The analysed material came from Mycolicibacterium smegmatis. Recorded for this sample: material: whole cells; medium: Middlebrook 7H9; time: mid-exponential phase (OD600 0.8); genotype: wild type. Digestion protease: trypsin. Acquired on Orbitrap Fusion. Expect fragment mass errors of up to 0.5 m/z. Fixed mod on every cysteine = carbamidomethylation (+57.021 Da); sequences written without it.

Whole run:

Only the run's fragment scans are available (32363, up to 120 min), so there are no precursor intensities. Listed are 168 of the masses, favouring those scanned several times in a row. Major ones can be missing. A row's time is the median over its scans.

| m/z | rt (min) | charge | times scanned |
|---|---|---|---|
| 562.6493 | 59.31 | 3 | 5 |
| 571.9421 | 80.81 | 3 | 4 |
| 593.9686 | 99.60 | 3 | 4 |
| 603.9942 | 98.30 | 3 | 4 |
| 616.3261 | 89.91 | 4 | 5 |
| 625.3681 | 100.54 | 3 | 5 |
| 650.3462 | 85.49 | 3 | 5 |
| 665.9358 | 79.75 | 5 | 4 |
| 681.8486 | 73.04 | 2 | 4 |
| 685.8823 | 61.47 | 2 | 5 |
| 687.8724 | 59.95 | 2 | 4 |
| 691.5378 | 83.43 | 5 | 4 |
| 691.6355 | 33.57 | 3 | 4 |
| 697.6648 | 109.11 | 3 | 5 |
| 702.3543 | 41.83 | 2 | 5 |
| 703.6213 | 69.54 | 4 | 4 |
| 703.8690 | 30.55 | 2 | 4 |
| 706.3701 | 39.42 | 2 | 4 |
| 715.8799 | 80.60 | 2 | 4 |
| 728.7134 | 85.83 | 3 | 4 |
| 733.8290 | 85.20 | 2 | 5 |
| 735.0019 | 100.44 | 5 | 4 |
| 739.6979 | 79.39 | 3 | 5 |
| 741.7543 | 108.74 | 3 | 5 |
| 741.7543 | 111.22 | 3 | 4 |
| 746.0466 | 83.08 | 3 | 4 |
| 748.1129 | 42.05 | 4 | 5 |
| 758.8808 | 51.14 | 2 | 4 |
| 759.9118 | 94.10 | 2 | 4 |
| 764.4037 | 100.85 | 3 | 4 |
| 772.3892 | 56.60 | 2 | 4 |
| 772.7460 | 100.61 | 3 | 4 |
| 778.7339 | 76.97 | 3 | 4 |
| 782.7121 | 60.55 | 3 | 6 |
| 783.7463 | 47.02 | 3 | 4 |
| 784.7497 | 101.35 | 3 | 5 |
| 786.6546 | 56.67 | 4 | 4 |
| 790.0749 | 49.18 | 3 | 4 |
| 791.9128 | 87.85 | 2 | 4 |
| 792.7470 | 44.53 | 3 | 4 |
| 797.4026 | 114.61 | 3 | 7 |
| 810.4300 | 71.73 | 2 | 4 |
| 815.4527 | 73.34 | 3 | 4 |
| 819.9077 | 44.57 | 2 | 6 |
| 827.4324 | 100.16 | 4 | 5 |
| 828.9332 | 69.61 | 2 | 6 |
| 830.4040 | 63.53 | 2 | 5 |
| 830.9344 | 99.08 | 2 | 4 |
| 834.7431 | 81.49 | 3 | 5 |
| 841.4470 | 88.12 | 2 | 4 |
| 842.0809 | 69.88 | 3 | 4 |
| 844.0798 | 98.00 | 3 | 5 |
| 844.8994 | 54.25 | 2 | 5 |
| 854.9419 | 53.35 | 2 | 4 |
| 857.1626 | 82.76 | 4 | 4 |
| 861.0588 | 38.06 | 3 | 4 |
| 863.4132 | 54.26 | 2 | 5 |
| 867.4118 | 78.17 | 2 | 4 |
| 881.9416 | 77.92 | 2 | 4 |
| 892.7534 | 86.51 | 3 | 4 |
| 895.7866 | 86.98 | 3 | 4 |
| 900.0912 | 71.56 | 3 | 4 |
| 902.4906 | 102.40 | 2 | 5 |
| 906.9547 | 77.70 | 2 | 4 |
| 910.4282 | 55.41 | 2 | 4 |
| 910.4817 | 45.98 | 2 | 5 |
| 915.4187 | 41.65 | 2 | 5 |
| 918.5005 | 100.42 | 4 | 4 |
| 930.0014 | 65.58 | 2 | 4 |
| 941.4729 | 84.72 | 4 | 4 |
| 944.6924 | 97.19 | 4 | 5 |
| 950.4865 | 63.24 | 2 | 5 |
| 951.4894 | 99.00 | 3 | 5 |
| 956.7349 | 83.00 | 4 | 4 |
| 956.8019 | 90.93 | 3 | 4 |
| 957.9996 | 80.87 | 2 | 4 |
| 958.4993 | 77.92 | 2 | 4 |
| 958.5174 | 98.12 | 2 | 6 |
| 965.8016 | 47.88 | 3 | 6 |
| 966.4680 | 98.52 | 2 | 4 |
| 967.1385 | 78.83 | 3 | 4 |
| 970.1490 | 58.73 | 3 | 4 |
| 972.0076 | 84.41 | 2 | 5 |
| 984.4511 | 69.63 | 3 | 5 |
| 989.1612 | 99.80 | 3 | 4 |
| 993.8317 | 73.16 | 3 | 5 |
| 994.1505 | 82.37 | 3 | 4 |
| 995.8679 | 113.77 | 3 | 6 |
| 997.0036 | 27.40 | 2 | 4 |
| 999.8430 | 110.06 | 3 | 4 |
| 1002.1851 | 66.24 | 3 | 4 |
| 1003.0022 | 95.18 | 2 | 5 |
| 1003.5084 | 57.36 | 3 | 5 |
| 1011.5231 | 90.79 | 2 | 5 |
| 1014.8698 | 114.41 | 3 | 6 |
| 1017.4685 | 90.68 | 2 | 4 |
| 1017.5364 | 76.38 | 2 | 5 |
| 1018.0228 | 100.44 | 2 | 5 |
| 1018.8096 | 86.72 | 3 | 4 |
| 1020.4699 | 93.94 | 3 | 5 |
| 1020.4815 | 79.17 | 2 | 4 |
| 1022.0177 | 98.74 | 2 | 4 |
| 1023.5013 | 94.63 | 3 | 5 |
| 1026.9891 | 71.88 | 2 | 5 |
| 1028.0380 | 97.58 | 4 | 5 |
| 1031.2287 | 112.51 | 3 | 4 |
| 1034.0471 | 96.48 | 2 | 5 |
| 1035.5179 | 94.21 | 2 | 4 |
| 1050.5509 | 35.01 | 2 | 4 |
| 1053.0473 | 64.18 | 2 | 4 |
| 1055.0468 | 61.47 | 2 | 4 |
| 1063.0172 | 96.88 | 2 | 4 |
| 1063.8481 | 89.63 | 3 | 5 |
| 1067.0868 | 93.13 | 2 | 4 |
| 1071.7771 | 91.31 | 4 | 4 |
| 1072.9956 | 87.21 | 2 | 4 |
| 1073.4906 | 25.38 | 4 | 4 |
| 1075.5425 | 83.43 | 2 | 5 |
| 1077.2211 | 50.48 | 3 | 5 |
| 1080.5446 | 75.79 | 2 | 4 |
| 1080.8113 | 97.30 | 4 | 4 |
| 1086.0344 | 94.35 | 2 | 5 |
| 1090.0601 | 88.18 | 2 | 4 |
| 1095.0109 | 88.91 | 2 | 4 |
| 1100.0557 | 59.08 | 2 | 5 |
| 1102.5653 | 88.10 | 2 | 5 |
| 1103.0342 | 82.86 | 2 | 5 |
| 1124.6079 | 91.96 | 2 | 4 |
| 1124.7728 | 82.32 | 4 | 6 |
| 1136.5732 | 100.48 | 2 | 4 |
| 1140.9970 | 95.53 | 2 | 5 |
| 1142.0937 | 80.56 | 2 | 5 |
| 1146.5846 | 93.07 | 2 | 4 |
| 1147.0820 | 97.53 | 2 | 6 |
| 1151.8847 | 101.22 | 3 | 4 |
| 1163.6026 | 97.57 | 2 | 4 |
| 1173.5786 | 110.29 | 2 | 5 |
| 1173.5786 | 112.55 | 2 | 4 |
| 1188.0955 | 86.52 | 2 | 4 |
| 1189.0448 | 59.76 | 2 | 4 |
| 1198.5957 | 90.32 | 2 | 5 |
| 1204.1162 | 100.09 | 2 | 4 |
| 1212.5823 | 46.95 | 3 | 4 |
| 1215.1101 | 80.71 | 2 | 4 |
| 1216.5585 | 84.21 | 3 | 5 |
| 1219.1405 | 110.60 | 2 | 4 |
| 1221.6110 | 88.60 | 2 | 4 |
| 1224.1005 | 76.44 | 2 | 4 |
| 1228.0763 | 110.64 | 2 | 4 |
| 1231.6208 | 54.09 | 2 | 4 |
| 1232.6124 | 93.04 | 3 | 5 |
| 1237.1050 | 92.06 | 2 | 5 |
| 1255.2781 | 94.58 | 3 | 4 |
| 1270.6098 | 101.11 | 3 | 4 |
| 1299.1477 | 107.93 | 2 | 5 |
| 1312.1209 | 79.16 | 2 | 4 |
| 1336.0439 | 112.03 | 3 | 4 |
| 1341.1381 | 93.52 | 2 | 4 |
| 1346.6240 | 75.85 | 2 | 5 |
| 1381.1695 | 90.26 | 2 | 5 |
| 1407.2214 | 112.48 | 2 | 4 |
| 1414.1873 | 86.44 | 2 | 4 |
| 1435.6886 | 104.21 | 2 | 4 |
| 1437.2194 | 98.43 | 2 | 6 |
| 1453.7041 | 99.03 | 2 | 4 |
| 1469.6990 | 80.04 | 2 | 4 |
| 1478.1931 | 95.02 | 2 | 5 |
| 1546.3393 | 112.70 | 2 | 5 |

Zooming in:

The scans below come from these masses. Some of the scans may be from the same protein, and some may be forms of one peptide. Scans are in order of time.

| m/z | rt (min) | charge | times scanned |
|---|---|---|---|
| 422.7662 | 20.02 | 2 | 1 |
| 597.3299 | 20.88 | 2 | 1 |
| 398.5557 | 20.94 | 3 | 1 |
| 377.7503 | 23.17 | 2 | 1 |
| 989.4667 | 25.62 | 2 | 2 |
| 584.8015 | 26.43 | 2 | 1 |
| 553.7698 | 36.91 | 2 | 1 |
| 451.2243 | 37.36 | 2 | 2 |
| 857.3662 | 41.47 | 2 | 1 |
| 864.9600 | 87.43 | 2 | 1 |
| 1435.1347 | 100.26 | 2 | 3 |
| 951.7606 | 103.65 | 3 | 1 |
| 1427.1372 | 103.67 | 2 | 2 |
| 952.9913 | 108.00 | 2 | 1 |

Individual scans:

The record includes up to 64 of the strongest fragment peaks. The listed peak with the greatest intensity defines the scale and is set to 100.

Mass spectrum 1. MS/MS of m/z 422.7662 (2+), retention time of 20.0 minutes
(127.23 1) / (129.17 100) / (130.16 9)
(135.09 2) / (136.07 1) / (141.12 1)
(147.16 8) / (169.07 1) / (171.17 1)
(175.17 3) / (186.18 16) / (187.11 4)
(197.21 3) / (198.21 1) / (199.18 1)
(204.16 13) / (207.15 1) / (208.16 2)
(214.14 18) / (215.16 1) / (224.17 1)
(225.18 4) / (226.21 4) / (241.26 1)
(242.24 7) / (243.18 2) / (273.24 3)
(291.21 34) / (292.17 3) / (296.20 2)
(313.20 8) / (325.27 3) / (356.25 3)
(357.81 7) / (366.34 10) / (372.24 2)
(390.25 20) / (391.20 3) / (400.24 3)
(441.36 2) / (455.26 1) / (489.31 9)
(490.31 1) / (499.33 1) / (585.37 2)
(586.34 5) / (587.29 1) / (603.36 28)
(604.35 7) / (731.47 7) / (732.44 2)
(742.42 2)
Fragment assignments:
147.16: y1 +K
204.16: y2 +G
291.21: y3 +S
390.25: y4 +V
489.31: y5 +V
603.36: y6 +N
731.47: y7 +K
366.34: y7++
242.24: b2 +LK
356.25: b3 +N
129.17: y1-H2O
186.18: y2-H2O
273.24: y3-H2O
372.24: y4-H2O
586.34: y6-NH3
225.18: b2-NH3
214.14: a2
391.20: y4 isotope
490.31: y5 isotope
587.29: y6-NH3 isotope
604.35: y6 isotope
732.44: y7 isotope
Best candidate: LKNVVSGK [99%]
Source protein: Elongation factor P (efp, A0QWR4)

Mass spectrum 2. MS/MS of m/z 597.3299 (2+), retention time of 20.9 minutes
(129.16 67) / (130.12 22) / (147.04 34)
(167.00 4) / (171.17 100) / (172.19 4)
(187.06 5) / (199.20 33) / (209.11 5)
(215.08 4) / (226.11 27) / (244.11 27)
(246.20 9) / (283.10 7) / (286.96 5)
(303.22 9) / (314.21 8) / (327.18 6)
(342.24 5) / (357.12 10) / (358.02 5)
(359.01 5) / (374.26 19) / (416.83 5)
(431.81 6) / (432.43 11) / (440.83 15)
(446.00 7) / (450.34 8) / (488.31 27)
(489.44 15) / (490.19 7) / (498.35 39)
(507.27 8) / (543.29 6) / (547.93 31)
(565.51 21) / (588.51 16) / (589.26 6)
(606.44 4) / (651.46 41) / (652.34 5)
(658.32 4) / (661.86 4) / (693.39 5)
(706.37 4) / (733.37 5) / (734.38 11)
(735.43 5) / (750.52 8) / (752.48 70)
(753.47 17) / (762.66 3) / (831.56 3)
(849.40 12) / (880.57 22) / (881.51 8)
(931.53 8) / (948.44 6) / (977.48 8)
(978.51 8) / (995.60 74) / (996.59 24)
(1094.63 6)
Fragment assignments:
147.04: y1 +K
246.20: y2 +V
303.22: y3 +G
374.26: y4 +A
488.31: y5 +N
651.46: y6 +Y
752.48: y7 +T
880.57: y8 +K
440.83: y8++
995.60: y9 +D
498.35: y9++
1094.63: y10 +V
547.93: y10++
199.20: b2 +VV
314.21: b3 +D
543.29: b5 +KT
706.37: b6 +Y
948.44: b9 +NAG
129.16: y1-H2O
734.38: y7-H2O
977.48: y9-H2O
978.51: y9-NH3
931.53: b9-NH3
171.17: a2
588.51: precursor-H2O++
652.34: y6 isotope
753.47: y7 isotope
881.51: y8 isotope
996.59: y9 isotope
Best candidate: VVDKTYNAGVK [99%]
Source protein: Elongation factor P (efp, A0QWR4)

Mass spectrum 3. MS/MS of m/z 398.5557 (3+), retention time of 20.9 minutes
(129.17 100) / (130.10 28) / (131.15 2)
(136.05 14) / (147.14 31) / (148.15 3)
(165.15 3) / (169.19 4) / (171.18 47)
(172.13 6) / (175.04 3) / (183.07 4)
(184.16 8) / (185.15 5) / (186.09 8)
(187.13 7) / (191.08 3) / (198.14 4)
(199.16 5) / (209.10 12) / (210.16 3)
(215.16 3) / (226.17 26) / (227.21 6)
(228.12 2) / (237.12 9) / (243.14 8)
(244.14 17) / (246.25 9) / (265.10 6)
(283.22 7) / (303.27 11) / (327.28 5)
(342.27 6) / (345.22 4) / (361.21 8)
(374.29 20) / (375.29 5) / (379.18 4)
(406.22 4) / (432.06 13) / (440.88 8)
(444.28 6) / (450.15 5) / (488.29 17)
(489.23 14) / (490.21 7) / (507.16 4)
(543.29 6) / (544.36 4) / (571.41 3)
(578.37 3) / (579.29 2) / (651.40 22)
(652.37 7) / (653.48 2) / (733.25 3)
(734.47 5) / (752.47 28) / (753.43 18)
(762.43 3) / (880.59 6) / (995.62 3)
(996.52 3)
Same neutral mass as scan 2, in a different charge state and at about the same time. Recurring here: that scan's y3, y4, y5, y6, y7, y8, y8++ and y9.
Fragment assignments:
147.14: y1 +K
246.25: y2 +V
303.27: y3 +G
374.29: y4 +A
488.29: y5 +N
651.40: y6 +Y
752.47: y7 +T
880.59: y8 +K
440.88: y8++
995.62: y9 +D
199.16: b2 +VV
543.29: b5 +DKT
129.17: y1-H2O
734.47: y7-H2O
171.18: a2
136.05: immonium Y
375.29: y4 isotope
652.37: y6 isotope
Best candidate: VVDKTYNAGVK [99%]
Source protein: Elongation factor P (efp, A0QWR4)

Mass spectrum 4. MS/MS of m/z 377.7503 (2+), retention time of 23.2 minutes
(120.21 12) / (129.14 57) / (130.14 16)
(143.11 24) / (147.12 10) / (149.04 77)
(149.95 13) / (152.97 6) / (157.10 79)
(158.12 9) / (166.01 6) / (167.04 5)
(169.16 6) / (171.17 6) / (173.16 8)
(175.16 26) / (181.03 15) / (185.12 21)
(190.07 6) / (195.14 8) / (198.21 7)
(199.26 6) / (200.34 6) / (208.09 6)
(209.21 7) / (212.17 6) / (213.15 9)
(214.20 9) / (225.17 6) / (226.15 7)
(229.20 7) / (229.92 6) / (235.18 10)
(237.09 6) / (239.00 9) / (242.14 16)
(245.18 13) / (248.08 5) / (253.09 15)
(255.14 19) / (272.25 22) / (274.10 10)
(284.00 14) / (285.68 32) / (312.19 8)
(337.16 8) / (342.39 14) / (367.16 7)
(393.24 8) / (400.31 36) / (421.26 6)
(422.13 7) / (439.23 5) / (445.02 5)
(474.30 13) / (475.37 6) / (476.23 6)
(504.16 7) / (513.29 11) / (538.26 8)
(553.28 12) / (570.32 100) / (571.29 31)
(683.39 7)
Fragment assignments:
175.16: y1 +R
272.25: y2 +P
400.31: y3 +K
513.29: y4 +L
570.32: y5 +G
285.68: y5++
683.39: y6 +L
342.39: y6++
185.12: b2 +AL
242.14: b3 +G
255.14: y2-NH3
337.16: b4-H2O
157.10: a2
214.20: a3
571.29: y5 isotope
Best candidate: ALGLKPR [99%]
Source protein: Acetyl-CoA acetyltransferase FadA5 (fadA5, I7FTS0)

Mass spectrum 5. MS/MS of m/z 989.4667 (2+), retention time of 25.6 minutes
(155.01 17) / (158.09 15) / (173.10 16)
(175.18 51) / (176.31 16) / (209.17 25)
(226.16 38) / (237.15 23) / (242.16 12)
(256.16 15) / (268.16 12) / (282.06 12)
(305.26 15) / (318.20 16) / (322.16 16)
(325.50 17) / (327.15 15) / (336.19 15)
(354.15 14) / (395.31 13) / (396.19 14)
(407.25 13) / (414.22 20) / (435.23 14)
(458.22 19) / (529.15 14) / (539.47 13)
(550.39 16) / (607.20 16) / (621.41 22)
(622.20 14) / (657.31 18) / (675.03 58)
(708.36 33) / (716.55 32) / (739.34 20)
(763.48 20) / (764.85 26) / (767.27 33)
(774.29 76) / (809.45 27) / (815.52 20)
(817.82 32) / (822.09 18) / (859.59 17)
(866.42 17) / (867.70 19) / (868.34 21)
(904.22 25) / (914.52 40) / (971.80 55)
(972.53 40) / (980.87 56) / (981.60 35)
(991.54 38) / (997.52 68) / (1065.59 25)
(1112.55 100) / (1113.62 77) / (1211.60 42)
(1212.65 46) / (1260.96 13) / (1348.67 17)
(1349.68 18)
Fragment assignments:
175.18: y1 +R
322.16: y2 +F
621.41: y5 +GNQ
708.36: y6 +S
809.45: y7 +T
997.52: y9 +ST
1112.55: y10 +D
1211.60: y11 +V
1348.67: y12 +H
675.03: y12++
774.29: y14++ +PT
817.82: y15++ +S
173.10: b2 +AT
767.27: b8
866.42: b9 +V
981.60: b10 +D
158.09: y1-NH3
305.26: y2-NH3
226.16: b3-H2O
327.15: b4-H2O
414.22: b5-H2O
739.34: a8
764.85: b16++ or y14-H2O++
980.87: precursor-H2O++
1113.62: y10 isotope
1349.68: y12 isotope
Best candidate: ATATSPTHVDSTTSGNQFR [99%]
Source protein: Integral membrane protein (MSMEI_1494, I7FYD3)

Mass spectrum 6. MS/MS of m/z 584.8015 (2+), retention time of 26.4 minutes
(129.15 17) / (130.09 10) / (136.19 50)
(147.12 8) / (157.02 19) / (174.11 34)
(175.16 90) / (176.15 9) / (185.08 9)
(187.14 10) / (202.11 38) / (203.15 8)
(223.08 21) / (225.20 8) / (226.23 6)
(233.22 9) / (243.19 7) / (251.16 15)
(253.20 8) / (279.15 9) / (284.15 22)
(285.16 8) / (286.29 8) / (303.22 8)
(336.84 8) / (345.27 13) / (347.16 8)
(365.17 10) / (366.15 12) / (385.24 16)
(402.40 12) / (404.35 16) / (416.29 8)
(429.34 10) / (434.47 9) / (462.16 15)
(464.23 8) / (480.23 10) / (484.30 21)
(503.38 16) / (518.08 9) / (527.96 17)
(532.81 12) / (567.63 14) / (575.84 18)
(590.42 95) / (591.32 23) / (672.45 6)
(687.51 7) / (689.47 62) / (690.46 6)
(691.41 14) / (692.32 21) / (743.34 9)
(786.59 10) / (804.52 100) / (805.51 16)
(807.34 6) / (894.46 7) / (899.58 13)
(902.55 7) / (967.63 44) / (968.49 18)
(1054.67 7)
Fragment assignments:
175.16: y1 +R
303.22: y2 +K
416.29: y3 +L
503.38: y4 +S
590.42: y5 +S
689.47: y6 +V
345.27: y6++
804.52: y7 +D
967.63: y8 +Y
484.30: y8++
1054.67: y9 +S
527.96: y9++
202.11: b2 +NS
365.17: b3 +Y
480.23: b4 +D
672.45: y6-NH3
185.08: b2-NH3
347.16: b3-H2O
462.16: b4-H2O
174.11: a2
575.84: precursor-H2O++
136.19: immonium Y
591.32: y5 isotope
690.46: y6 isotope
805.51: y7 isotope
968.49: y8 isotope
Best candidate: NSYDVSSLKR [99%]
Source protein: Fatty-acid-CoA ligase FadD4 (fadD4, I7G1G2)

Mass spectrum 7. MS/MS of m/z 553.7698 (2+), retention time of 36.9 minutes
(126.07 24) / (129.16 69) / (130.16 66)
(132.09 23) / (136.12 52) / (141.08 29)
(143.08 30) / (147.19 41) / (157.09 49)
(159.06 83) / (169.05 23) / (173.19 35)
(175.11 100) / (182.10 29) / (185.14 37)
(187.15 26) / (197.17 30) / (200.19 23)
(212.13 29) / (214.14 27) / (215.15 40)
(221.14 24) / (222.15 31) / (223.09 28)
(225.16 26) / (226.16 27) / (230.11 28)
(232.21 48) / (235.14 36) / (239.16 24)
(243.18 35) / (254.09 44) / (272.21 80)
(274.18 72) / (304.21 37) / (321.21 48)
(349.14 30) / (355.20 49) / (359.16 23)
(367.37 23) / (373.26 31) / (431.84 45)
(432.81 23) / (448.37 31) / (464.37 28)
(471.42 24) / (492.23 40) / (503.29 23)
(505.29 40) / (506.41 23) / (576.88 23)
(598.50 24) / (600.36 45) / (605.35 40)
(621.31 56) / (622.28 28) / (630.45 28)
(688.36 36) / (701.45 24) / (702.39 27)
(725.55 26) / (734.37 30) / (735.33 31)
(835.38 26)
Fragment assignments:
175.11: y1 +R
304.21: y2 +E
492.23: y4 +ST
621.31: y5 +E
734.37: y6 +L
835.38: y7 +T
272.21: b2 +(ac)-TQ
373.26: b3 +T
702.39: b6 +LES
157.09: y1-H2O
254.09: b2-H2O
355.20: b3-H2O
622.28: y5 isotope
Best candidate: (ac)-TQTLESTER [99%]
Source protein: Alkylhydroperoxidase AhpD core (MSMEI_6202, I7FUP6)

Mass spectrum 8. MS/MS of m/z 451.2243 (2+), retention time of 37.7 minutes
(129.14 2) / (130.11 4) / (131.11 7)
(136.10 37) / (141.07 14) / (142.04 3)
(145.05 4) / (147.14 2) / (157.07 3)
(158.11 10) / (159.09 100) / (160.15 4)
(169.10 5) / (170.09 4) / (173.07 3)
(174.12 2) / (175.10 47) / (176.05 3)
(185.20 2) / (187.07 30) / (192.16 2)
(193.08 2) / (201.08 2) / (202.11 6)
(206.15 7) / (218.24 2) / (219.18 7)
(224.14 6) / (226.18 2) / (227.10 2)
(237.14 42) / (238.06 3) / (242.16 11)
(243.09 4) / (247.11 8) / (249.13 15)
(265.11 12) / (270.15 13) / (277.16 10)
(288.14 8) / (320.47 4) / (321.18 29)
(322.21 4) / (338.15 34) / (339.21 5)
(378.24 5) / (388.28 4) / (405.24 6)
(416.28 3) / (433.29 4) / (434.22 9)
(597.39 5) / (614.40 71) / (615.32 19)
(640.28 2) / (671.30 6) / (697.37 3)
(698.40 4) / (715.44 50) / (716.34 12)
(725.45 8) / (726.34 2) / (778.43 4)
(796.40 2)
Fragment assignments:
175.10: y1 +R
338.15: y2 +Y
614.40: y4 +YL
715.44: y5 +T
187.07: b2 +DA
288.14: b3 +T
157.07: y1-H2O
158.11: y1-NH3
321.18: y2-NH3
434.22: y3-NH3
597.39: y4-NH3
697.37: y5-H2O
698.40: y5-NH3
169.10: b2-H2O
270.15: b3-H2O
159.09: a2
136.10: immonium Y
615.32: y4 isotope
716.34: y5 isotope
Best candidate: DATYLYR [98%]
Source protein: Elongation factor P (efp, A0QWR4)

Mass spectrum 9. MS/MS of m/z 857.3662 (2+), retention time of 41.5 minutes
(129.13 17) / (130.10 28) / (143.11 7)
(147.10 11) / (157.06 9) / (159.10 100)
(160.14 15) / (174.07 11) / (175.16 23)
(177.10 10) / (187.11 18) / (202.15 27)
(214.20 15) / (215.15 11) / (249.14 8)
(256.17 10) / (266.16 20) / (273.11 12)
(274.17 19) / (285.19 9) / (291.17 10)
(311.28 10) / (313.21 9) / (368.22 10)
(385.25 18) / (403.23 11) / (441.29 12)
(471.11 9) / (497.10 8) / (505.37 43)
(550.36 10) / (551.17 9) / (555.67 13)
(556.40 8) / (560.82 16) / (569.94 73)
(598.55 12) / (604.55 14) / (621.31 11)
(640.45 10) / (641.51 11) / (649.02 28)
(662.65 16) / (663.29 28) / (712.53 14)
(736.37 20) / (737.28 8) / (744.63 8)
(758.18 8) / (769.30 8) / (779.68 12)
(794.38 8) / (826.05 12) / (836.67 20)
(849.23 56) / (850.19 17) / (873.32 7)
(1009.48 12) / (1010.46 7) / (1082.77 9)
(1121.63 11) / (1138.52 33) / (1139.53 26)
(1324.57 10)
Fragment assignments:
177.10: y2 +SA
291.17: y3 +N
266.16: b2 +HQ
403.23: b3 +H
550.36: b4 +F
621.31: b5 +A
736.37: b6 +D
1009.48: b9 +GTD
505.37: b9++
1138.52: b10 +E
569.94: b10++
1324.57: b11 +W
712.53: b12++ +V
273.11: y3-H2O
274.17: y3-NH3
249.14: b2-NH3
385.25: b3-H2O
849.23: precursor-NH3++
159.10: immonium W
737.28: b6 isotope
1010.46: b9 isotope
1139.53: b10 isotope
Best candidate: HQHFADGTDEWVNSA [99%]
Source protein: Molybdopterin converting factor, subunit 2 (moaE, A0R446)

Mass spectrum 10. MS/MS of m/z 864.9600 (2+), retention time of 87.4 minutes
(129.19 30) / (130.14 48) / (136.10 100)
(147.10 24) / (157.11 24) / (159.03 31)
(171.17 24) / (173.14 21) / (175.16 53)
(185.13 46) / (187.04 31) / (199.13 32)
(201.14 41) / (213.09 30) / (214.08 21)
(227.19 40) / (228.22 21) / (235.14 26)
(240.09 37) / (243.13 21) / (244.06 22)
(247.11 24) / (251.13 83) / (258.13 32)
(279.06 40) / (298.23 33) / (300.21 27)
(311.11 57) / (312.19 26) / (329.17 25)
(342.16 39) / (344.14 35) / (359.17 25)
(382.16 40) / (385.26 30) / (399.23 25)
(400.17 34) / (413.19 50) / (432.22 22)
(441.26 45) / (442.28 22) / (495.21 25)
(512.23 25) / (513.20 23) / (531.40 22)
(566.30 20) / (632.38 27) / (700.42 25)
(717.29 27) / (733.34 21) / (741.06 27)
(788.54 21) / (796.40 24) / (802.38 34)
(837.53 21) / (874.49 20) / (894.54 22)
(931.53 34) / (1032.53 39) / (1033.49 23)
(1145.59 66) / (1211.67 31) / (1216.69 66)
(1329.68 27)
Fragment assignments:
175.16: y1 +R
531.40: y4 +EIN
632.38: y5 +T
802.38: y7 +AV
931.53: y8 +E
1032.53: y9 +T
1145.59: y10 +L
1216.69: y11 +A
1329.68: y12 +L
258.13: b2 +EQ
329.17: b3 +A
400.17: b4 +A
157.11: y1-H2O
240.09: b2-H2O
311.11: b3-H2O
382.16: b4-H2O
495.21: b5-H2O
566.30: b6-H2O
1033.49: y9 isotope
Best candidate: EQAALALTEAVTEINR [99%]
Source protein: Alkylhydroperoxidase AhpD core (MSMEI_6202, I7FUP6)

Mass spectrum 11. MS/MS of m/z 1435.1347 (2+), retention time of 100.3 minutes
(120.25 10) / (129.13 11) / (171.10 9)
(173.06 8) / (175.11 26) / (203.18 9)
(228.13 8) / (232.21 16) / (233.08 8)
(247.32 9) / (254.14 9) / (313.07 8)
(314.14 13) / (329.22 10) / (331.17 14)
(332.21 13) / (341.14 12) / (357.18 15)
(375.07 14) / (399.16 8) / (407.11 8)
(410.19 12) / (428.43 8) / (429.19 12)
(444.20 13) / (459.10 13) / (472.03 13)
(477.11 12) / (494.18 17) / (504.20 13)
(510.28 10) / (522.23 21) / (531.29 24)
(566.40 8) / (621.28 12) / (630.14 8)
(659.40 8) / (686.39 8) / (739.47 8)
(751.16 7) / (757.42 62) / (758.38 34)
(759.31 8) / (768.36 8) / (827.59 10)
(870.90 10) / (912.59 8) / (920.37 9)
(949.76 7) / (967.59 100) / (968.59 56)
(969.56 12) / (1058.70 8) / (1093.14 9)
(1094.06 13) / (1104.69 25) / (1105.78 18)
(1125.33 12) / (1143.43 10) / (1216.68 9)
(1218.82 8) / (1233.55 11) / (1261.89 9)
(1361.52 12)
Fragment assignments:
175.11: y1 +R
232.21: y2 +G
331.17: y3 +V
444.20: y4 +L
531.29: y5 +S
757.42: y7 +PE
967.59: y9 +PL
1104.69: y10 +H
920.37: y16++
173.06: b2 +DG
375.07: b4 +SD
522.23: b5 +F
621.28: b6 +V
768.36: b7 +F
1361.52: b12
313.07: y3-H2O
314.14: y3-NH3
739.47: y7-H2O
357.18: b4-H2O
504.20: b5-H2O
494.18: a5
758.38: y7 isotope
968.59: y9 isotope
1105.78: y10 isotope
Best candidate: DGSDFVFM(ox)DSEDFEQHPLPESLVGR [98%]
Source protein: Elongation factor P (efp, A0QWR4)

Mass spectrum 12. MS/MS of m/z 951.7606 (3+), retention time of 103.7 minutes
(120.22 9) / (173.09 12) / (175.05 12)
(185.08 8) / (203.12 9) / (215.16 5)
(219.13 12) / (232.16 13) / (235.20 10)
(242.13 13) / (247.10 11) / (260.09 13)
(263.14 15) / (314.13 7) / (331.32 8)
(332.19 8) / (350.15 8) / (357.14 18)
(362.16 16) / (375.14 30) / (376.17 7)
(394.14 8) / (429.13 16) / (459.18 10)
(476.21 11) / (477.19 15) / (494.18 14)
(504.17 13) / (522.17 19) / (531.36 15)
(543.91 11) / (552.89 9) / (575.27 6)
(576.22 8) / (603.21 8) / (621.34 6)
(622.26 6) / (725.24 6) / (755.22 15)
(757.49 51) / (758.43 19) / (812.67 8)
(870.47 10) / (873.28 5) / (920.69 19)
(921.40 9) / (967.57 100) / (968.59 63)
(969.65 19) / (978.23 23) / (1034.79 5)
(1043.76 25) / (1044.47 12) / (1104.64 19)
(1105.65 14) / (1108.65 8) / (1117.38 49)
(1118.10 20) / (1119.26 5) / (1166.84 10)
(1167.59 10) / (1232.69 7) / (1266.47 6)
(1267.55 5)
Compared with scan 11, this peptide measures about 15.99 Da lighter. The peaks in common include scan 11's y1, y2, y3, y5, y7, y9, y10 and y16++.
Fragment assignments:
175.05: y1 +R
232.16: y2 +G
331.32: y3 +V
531.36: y5 +SL
757.49: y7 +PE
870.47: y8 +L
967.57: y9 +P
1104.64: y10 +H
552.89: y10++
1232.69: y11 +Q
755.22: y13++ +FE
812.67: y14++ +D
920.69: y16++ +SE
978.23: y17++ +D
1043.76: y18++ +M
1117.38: y19++ +F
1166.84: y20++ +V
173.09: b2 +DG
260.09: b3 +S
375.14: b4 +D
522.17: b5 +F
621.34: b6 +V
215.16: y2-NH3
314.13: y3-NH3
242.13: b3-H2O
357.14: b4-H2O
504.17: b5-H2O
603.21: b6-H2O
494.18: a5
120.22: immonium F
376.17: b4 isotope
758.43: y7 isotope
968.59: y9 isotope
1105.65: y10 isotope
Best candidate: DGSDFVFMDSEDFEQHPLPESLVGR [99%]
Source protein: Elongation factor P (efp, A0QWR4)

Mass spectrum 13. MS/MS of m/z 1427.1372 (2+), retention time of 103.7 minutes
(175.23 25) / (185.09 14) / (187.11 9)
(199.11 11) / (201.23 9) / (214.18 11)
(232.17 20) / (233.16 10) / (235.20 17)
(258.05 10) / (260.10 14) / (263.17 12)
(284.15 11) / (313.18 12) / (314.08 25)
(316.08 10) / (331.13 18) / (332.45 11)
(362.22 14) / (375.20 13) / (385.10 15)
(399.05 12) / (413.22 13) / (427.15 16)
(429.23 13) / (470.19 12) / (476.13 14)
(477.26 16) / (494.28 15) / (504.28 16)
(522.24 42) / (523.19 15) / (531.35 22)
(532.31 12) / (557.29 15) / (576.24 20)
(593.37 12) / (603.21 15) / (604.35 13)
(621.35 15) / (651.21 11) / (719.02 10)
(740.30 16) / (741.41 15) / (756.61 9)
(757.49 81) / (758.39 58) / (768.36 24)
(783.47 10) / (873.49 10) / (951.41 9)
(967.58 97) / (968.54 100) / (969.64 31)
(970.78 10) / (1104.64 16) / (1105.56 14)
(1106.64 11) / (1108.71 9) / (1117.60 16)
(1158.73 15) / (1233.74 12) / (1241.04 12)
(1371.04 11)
The same neutral mass as scan 12, at another charge and at about the same time. Shared peaks include that scan's b5, b6, y1, y3, y5, y7, y9 and y10.
Fragment assignments:
175.23: y1 +R
331.13: y3 +VG
531.35: y5 +SL
757.49: y7 +PE
967.58: y9 +PL
1104.64: y10 +H
260.10: b3 +DGS
375.20: b4 +D
522.24: b5 +F
621.35: b6 +V
768.36: b7 +F
214.18: y2-H2O
313.18: y3-H2O
504.28: b5-H2O
603.21: b6-H2O
494.28: a5
593.37: a6
232.17: y2 or a3
523.19: b5 isotope
Best candidate: DGSDFVFMDSEDFEQHPLPESLVGR [99%]
Source protein: Elongation factor P (efp, A0QWR4)

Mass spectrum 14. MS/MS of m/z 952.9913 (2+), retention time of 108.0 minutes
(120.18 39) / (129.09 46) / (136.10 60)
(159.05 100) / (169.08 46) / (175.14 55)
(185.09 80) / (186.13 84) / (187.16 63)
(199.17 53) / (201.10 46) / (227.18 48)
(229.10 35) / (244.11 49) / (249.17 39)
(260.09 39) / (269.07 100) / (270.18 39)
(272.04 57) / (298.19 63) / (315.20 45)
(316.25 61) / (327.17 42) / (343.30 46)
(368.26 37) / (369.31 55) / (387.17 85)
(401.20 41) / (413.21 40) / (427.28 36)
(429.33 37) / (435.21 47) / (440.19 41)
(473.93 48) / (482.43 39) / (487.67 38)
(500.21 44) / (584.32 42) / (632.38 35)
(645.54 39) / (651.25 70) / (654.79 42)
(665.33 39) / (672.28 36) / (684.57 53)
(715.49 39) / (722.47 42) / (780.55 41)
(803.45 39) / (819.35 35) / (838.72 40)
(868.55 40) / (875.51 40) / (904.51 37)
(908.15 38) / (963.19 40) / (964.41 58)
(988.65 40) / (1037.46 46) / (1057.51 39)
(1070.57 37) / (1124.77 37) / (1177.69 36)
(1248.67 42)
Fragment assignments:
175.14: y1 +R
665.33: y5
780.55: y6 +D
1037.46: y9 +EAG
185.09: b2 +LA
298.19: b3 +L
482.43: b5 +IA
868.55: b8 +AWE
120.18: immonium F
159.05: immonium W
Best candidate: LALIAAWEEAGDLFTER [98%]
Source protein: Alkylhydroperoxidase AhpD core (MSMEI_6202, I7FUP6)

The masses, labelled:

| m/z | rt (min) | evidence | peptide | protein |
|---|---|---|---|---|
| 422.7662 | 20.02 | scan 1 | LKNVVSGK | efp |
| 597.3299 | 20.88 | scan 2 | VVDKTYNAGVK | efp |
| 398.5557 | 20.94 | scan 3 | VVDKTYNAGVK | efp |
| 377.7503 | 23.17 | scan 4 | ALGLKPR | fadA5 |
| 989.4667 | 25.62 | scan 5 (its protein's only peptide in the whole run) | ATATSPTHVDSTTSGNQFR | Integral membrane protein (I7FYD3) (rests on one peptide) |
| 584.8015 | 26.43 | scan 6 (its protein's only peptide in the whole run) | NSYDVSSLKR | fadD4 (rests on one peptide) |
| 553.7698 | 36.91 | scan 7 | (ac)-TQTLESTER | Alkylhydroperoxidase AhpD core (I7FUP6) |
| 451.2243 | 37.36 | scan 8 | DATYLYR | efp |
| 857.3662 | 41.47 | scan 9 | HQHFADGTDEWVNSA | moaE |
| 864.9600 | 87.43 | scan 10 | EQAALALTEAVTEINR | Alkylhydroperoxidase AhpD core (I7FUP6) |
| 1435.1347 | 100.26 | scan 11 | DGSDFVFM(ox)DSEDFEQHPLPESLVGR | efp |
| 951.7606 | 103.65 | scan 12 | DGSDFVFMDSEDFEQHPLPESLVGR | efp |
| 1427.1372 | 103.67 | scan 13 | DGSDFVFMDSEDFEQHPLPESLVGR | efp |
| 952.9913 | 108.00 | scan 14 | LALIAAWEEAGDLFTER | Alkylhydroperoxidase AhpD core (I7FUP6) |

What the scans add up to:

- Scans 1, 2, 3, 8, 11, 12 and 13: 4 peptides of Elongation factor P (efp, A0QWR4). These scans cover residues 41-59 and 69-100 of its 187 residues.
- Scans 7, 10 and 14: 3 peptides of Alkylhydroperoxidase AhpD core (MSMEI_6202, I7FUP6). These scans cover residues 2-10 and 74-106 of its 153 residues.